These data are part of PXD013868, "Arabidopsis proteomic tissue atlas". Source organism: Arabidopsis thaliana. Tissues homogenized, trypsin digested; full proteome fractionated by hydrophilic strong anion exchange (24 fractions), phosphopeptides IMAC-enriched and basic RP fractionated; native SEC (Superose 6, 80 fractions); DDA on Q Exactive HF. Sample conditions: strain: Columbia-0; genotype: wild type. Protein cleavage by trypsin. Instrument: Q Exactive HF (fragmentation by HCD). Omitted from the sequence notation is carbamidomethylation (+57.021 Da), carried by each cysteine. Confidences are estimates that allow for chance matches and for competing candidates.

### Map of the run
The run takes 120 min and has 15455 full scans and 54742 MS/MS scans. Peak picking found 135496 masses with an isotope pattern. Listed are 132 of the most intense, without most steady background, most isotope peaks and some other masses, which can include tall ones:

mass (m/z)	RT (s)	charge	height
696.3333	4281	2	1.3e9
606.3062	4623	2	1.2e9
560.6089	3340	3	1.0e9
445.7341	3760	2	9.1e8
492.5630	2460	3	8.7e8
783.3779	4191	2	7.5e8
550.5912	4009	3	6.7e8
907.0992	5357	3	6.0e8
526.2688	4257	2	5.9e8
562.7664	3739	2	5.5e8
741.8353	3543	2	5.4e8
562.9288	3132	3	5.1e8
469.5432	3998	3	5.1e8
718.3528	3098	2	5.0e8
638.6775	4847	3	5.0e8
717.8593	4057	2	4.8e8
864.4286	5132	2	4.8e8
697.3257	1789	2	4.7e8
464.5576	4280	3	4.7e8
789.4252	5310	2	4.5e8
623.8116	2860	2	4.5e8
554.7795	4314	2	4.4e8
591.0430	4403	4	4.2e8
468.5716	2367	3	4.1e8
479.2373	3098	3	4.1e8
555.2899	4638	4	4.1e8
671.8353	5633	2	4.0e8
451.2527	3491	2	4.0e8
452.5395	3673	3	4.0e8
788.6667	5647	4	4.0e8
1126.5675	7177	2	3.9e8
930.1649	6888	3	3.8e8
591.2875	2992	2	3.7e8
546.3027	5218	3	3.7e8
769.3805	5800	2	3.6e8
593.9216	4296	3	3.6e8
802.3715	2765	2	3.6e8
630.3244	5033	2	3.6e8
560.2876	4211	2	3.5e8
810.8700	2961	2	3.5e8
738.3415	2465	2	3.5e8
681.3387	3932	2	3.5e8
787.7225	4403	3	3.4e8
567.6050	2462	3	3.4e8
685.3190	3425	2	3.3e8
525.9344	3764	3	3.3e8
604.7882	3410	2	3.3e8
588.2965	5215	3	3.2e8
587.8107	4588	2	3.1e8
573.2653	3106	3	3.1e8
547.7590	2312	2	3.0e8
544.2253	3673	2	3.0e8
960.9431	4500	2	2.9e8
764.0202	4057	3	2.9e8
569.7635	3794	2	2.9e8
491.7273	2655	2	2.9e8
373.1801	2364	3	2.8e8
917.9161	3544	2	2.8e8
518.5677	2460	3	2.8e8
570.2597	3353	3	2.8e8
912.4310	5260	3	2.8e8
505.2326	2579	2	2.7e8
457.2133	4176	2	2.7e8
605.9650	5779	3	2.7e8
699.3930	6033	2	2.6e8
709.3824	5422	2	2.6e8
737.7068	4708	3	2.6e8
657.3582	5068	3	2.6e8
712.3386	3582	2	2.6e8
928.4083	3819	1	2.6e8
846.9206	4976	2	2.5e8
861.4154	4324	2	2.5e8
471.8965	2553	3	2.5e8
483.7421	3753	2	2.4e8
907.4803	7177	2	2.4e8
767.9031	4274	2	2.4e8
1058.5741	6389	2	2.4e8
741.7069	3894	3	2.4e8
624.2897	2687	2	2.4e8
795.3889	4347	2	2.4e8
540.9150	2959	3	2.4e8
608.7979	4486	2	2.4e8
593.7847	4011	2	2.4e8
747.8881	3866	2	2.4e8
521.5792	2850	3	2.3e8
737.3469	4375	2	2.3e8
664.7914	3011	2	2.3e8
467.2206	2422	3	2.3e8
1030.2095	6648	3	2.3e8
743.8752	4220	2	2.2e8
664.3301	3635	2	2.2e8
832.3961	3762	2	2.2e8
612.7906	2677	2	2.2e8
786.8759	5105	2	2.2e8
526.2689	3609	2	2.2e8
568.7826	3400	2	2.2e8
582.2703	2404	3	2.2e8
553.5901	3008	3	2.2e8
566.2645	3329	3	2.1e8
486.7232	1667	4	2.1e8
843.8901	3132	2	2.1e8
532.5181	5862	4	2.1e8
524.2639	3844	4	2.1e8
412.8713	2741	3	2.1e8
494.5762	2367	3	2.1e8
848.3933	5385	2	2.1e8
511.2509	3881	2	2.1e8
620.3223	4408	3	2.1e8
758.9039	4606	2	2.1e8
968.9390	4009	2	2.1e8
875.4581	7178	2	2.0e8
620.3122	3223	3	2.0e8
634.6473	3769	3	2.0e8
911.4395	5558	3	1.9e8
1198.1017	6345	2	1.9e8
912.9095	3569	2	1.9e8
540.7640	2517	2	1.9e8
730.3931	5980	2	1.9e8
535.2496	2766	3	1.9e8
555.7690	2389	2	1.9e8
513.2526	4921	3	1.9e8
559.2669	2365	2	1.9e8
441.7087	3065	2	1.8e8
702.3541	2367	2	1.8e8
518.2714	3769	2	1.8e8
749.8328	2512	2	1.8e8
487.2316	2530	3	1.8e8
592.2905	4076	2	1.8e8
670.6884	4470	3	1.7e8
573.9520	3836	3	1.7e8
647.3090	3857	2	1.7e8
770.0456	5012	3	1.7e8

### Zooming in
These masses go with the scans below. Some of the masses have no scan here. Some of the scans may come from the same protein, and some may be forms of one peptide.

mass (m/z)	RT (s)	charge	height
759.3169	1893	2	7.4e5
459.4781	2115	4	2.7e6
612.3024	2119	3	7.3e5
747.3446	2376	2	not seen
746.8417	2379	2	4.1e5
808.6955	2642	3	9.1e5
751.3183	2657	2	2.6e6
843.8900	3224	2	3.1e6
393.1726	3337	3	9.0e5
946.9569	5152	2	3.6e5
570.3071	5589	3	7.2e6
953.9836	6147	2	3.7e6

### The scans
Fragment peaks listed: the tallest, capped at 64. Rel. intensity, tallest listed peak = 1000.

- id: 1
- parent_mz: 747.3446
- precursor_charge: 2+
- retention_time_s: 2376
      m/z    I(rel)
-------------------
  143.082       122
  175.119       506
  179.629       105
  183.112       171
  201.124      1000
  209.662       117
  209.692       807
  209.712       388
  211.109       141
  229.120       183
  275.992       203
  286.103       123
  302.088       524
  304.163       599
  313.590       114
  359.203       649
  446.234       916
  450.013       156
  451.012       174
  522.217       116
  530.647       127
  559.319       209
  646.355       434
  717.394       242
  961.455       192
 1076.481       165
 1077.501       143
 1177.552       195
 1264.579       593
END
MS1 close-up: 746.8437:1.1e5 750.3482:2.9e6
Possible peptides: {"EVSTDDEASLSPSR at M+1": "almost certain, 99%"}
Interpreted peaks:
175.119 y1
201.124 a2
211.109 b2-H2O
229.120 b2
359.203 y3
446.234 y4
559.319 y5
646.355 y6
717.394 y7
961.455 y9
1076.481 y10
1177.552 y11
1264.579 y12

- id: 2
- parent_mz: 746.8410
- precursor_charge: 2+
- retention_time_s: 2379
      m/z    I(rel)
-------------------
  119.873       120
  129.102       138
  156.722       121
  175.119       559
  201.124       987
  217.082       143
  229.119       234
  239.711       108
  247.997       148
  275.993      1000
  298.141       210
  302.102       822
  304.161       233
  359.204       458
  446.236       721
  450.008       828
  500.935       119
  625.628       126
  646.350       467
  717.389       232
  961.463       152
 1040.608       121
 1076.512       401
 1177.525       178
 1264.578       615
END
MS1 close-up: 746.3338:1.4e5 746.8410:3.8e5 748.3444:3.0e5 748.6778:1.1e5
Possible peptides: {"EVSTDDEASLSPSR": "almost certain, 99%"}
Interpreted peaks:
175.119 y1
201.124 a2
217.082 internal TD
229.119 b2
298.141 b3-H2O
359.204 y3
446.236 y4
646.350 y6
717.389 y7
961.463 y9
1177.525 y11
1264.578 y12

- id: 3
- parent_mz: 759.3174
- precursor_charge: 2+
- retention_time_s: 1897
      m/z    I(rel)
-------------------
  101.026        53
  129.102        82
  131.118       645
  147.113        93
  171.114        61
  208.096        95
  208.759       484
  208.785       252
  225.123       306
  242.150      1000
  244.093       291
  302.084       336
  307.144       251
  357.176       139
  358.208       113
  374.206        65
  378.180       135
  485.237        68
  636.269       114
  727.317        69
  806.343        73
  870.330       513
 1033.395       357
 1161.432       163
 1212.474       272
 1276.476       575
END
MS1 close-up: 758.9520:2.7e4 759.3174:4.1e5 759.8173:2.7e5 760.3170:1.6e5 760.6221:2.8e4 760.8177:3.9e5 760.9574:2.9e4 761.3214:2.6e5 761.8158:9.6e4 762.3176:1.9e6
Possible peptides: {"LQDQYSM[+15.9949]EEACK": "almost certain, 99%"}
Interpreted peaks:
129.102 y1-H2O
147.113 y1
225.123 b2-NH3
242.150 b2
244.093 internal QD
307.144 y2
357.176 b3
378.180 y3
485.237 b4
636.269 y5
727.317 parent-CH4SO++
870.330 y7
1033.395 y8
1276.476 y10

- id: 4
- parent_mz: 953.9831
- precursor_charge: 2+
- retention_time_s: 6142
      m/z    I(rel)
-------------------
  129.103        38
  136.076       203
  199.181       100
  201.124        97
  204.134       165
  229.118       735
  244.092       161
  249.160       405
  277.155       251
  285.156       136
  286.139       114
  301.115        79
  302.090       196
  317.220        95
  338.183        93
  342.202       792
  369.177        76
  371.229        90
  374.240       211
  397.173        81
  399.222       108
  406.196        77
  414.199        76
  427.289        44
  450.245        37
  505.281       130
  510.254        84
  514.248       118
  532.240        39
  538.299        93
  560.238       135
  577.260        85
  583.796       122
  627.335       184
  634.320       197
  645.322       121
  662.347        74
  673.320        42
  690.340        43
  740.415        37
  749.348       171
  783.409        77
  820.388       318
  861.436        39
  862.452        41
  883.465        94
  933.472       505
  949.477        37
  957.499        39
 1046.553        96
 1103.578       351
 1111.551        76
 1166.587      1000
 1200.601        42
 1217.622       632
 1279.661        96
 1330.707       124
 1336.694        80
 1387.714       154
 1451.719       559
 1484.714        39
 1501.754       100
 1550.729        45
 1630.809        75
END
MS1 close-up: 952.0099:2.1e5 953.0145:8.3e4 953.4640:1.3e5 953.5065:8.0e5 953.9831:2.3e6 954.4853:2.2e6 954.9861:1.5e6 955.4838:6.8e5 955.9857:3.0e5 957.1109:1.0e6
Possible peptides: {"LYENGINGILADEMGLGK": "almost certain, 99%"}
Interpreted peaks:
129.103 y1-H2O
136.076 imm(Y)
204.134 y2
244.092 internal EN
249.160 a2
277.155 b2
285.156 internal NGI
301.115 internal ENG
317.220 y3
374.240 y4
406.196 b3
414.199 internal ENGI
505.281 y5
560.238 b5-NH3
577.260 b5
634.320 y6
662.347 a6
673.320 b6-NH3
690.340 b6
749.348 y7
820.388 y8
933.472 y9
1046.553 y10
1103.578 y11
1200.601 y12-NH3
1217.622 y12
1330.707 y13
1387.714 y14
1501.754 y15
1630.809 y16

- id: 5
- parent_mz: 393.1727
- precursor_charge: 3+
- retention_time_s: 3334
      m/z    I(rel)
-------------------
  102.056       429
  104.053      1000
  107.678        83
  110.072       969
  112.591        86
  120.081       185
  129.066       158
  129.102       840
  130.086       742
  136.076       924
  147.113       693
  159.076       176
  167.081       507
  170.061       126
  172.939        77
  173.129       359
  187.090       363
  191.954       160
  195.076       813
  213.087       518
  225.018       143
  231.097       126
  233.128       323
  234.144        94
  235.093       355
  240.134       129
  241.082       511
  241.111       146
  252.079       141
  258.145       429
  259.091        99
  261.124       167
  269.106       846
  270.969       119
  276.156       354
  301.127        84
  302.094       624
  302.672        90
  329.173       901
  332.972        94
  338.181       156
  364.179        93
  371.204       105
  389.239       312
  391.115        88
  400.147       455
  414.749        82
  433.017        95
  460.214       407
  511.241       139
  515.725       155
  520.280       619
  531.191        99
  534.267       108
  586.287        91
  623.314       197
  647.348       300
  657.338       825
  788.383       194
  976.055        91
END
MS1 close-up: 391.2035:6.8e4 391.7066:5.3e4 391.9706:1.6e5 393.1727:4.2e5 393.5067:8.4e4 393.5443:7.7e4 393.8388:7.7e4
Possible peptides: {"EEMMHMLEK": "almost certain, 99%"}
Interpreted peaks:
102.056 a1
104.053 imm(M)
110.072 imm(H)
129.102 y1-H2O
130.086 y1-NH3
147.113 y1
231.097 a2
241.082 b2-H2O
241.111 internal MH-CO
258.145 y2-H2O
259.091 b2
269.106 internal MH
276.156 y2
329.173 y5++
389.239 y3
400.147 internal MMH
460.214 y7++
515.725 y8-H2O++
520.280 y4
531.191 internal MMHM
657.338 y5
788.383 y6

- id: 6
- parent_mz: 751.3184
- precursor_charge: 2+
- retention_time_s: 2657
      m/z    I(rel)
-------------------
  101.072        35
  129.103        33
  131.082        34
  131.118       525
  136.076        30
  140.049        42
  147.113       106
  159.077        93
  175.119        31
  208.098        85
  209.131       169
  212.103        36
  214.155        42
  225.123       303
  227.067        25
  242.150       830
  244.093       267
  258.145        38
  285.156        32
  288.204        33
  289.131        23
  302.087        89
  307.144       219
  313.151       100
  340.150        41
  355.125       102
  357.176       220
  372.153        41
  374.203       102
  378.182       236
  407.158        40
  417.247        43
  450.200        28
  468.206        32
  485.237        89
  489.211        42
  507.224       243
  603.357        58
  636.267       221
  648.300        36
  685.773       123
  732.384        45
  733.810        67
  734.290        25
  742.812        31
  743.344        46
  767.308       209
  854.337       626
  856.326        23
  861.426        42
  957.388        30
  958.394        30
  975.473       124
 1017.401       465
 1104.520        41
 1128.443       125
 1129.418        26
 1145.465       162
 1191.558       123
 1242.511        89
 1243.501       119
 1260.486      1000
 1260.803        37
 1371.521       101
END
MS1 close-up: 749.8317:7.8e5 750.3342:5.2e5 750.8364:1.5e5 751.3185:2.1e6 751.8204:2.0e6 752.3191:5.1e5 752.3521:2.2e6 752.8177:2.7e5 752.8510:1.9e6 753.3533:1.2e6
Relative to scan 3, this peptide measures about 16.00 Da lighter. Shared peaks include scan 3's b2, b3, b4, y1, y2, y3 and y5. Shifted by that mass: that scan's y7 to 854.337, y8 to 1017.401, y10 to 1260.486.
Possible peptides: {"LQDQYSMEEACK": "almost certain, 99%"}
Interpreted peaks:
101.072 imm(Q)
129.103 y1-H2O
136.076 imm(Y)
147.113 y1
214.155 a2
225.123 b2-NH3
242.150 b2
244.093 internal QD
289.131 y2-H2O
307.144 y2
340.150 b3-NH3
357.176 b3
372.153 internal QDQ
378.182 y3
407.158 internal DQY
468.206 b4-NH3
485.237 b4
489.211 y4-H2O
507.224 y4
636.267 y5
648.300 b5
685.773 y11-H2O++
742.812 parent-NH3++
767.308 y6
854.337 y7
1017.401 y8
1128.443 y9-NH3
1145.465 y9
1260.486 y10
1371.521 y11-NH3

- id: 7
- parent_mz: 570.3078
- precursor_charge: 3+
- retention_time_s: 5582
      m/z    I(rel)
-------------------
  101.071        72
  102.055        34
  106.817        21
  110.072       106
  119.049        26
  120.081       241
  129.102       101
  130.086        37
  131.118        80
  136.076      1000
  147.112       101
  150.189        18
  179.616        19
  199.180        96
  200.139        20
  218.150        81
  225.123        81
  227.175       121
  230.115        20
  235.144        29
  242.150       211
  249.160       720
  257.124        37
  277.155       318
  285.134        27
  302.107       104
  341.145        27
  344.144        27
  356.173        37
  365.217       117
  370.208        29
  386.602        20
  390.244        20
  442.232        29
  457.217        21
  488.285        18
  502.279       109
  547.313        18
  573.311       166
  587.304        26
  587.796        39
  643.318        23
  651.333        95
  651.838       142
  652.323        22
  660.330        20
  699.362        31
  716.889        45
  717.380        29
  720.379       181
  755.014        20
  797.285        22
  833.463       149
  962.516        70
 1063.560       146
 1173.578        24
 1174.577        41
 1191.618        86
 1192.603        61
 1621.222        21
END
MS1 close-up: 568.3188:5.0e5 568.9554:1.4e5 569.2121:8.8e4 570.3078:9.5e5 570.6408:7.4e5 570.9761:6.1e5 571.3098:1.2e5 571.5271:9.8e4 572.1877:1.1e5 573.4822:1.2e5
Possible peptides: {"YLLQQTELFAHFAK": "almost certain, 99%"}
Interpreted peaks:
101.071 imm(Q)
102.055 imm(E)
110.072 imm(H)
120.081 imm(F)
129.102 y1-H2O
130.086 y1-NH3
136.076 imm(Y)
147.112 y1
199.180 internal LL-CO
200.139 y2-H2O
218.150 y2
227.175 internal LL
230.115 internal QT
242.150 internal LQ
249.160 a2
257.124 internal QQ
277.155 b2
285.134 internal HF
356.173 internal FAH
365.217 y3
370.208 internal LQQ
390.244 b3
502.279 y4
573.311 y5
587.304 y10-H2O++
587.796 y10-NH3++
651.333 y11-H2O++
651.838 y11-NH3++
660.330 y11++
716.889 y12++
720.379 y6
833.463 y7
962.516 y8
1063.560 y9
1174.577 y10-NH3
1191.618 y10

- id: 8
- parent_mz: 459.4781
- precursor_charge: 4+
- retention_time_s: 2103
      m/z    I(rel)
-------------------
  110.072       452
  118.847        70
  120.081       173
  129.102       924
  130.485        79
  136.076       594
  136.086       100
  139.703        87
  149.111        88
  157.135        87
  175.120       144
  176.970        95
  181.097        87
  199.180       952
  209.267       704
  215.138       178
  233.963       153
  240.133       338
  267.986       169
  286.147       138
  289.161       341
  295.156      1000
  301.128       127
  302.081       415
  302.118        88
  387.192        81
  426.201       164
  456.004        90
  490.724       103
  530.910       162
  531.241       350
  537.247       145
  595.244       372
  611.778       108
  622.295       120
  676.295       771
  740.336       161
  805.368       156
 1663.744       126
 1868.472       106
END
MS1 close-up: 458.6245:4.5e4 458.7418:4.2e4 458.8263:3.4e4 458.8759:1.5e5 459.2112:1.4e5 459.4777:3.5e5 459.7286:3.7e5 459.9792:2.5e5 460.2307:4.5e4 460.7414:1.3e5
Possible peptides: {"LIEKENQEFDERER": "almost certain, 99%"}
Interpreted peaks:
120.081 imm(F)
175.120 y1
199.180 a2
286.147 y2-H2O
295.156 y4++
426.201 y6++
490.724 y7++
611.778 y9++
676.295 y10++
740.336 y11++

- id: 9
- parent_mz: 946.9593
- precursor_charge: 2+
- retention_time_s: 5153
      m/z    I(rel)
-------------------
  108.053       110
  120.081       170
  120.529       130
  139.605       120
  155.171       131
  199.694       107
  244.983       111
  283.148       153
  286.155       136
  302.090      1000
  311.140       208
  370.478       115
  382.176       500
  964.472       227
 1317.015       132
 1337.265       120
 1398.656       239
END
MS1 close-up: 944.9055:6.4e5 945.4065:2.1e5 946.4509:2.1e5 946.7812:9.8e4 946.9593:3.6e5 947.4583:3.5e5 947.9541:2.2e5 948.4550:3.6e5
Possible peptides: {"FYAISAEFPEFSNKDK": "highly likely, 90%"}
Interpreted peaks:
120.081 imm(F)
283.148 a2
311.140 b2
382.176 b3
964.472 y8
1398.656 y12

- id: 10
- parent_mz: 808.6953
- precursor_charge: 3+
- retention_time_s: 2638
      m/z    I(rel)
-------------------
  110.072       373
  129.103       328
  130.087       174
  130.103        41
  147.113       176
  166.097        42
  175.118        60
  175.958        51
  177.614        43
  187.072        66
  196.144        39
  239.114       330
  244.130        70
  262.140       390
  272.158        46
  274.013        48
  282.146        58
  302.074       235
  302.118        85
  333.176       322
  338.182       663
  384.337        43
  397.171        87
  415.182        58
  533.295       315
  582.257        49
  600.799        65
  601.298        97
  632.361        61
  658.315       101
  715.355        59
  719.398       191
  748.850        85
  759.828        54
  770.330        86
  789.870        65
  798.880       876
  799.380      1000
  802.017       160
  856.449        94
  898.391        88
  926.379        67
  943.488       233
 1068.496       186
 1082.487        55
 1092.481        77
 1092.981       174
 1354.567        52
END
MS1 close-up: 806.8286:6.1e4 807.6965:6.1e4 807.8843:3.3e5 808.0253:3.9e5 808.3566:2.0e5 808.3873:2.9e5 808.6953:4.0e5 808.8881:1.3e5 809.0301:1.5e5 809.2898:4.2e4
Possible peptides: {"HTAGNWSGDANDKGIQTSEDYR at M+2": "highly likely, 90%"}
Interpreted peaks:
110.072 imm(H)
175.118 y1
239.114 b2
338.182 y2
397.171 b8-H2O++
582.257 y4
748.850 y13++
770.330 y6
802.017 parent-H2O+++
898.391 y7
926.379 b9
1068.496 y9
1092.481 y20++
1092.981 y20++ isotope
1354.567 b13

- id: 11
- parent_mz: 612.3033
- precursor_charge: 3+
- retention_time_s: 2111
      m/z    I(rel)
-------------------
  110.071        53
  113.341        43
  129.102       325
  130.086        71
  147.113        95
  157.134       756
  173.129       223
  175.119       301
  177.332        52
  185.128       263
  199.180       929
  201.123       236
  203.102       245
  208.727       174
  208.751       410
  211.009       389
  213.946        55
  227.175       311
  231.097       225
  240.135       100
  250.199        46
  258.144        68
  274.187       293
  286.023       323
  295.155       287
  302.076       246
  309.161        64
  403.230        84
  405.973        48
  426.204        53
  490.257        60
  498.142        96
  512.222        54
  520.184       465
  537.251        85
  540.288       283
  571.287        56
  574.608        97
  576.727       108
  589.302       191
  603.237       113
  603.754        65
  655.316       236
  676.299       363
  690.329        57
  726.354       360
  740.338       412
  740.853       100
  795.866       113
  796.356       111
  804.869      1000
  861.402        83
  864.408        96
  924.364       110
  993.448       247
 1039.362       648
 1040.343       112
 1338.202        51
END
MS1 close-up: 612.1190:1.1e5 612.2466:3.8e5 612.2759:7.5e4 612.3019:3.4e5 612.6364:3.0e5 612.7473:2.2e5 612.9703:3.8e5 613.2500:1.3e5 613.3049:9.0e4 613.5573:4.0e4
Same neutral mass as scan 8, at another charge and at about the same time. Recurring here: that scan's y1, y4++, y6++, y10++ and y11++.
Possible peptides: {"LIEKENQEFDERER": "almost certain, 99%"}
Interpreted peaks:
175.119 y1
199.180 a2
227.175 b2
295.155 y4++
426.204 y6++
571.287 y4-H2O
574.608 y13+++
589.302 y4
676.299 y10++
740.338 y11++
795.866 y12-H2O++
796.356 y12-NH3++
804.869 y12++
861.402 y13++

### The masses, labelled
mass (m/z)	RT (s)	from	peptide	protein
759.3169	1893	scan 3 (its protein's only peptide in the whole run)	LQDQYSM[+15.9949]EEACK	PBL9 (or a close relative) (rests on one peptide)
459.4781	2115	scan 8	LIEKENQEFDERER	CHR17 (or a close relative)
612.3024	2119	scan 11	LIEKENQEFDERER	CHR17 (or a close relative)
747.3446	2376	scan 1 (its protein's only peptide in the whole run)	EVSTDDEASLSPSR at M+1	TOR1L4 (rests on one peptide)
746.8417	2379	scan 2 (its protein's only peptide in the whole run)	EVSTDDEASLSPSR	TOR1L4 (rests on one peptide)
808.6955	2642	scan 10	HTAGNWSGDANDKGIQTSEDYR at M+2	CRT1 (or a close relative)
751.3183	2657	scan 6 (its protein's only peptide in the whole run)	LQDQYSMEEACK	PBL9 (or a close relative) (rests on one peptide)
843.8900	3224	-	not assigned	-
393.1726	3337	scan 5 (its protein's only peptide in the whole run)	EEMMHMLEK	TOG domain-containing protein (A0A5S9Y454) (rests on one peptide)
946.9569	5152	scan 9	FYAISAEFPEFSNKDK	CRT1 (or a close relative)
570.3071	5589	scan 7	YLLQQTELFAHFAK	CHR17 (or a close relative)
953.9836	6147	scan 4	LYENGINGILADEMGLGK	CHR17 (or a close relative)

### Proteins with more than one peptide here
- Scans 4, 7, 8 and 11: 3 peptides of ISWI chromatin-remodeling complex ATPase CHR17 (CHR17, F4JY24). These scans cover residues 125-138, 208-225 and 1009-1022 of its 1069 residues. Each could also come from a close relative.
- Scans 9 and 10: 2 peptides of Calreticulin-1 (CRT1, O04151). These scans cover residues 55-92 of its 425 residues. Each could also come from a close relative.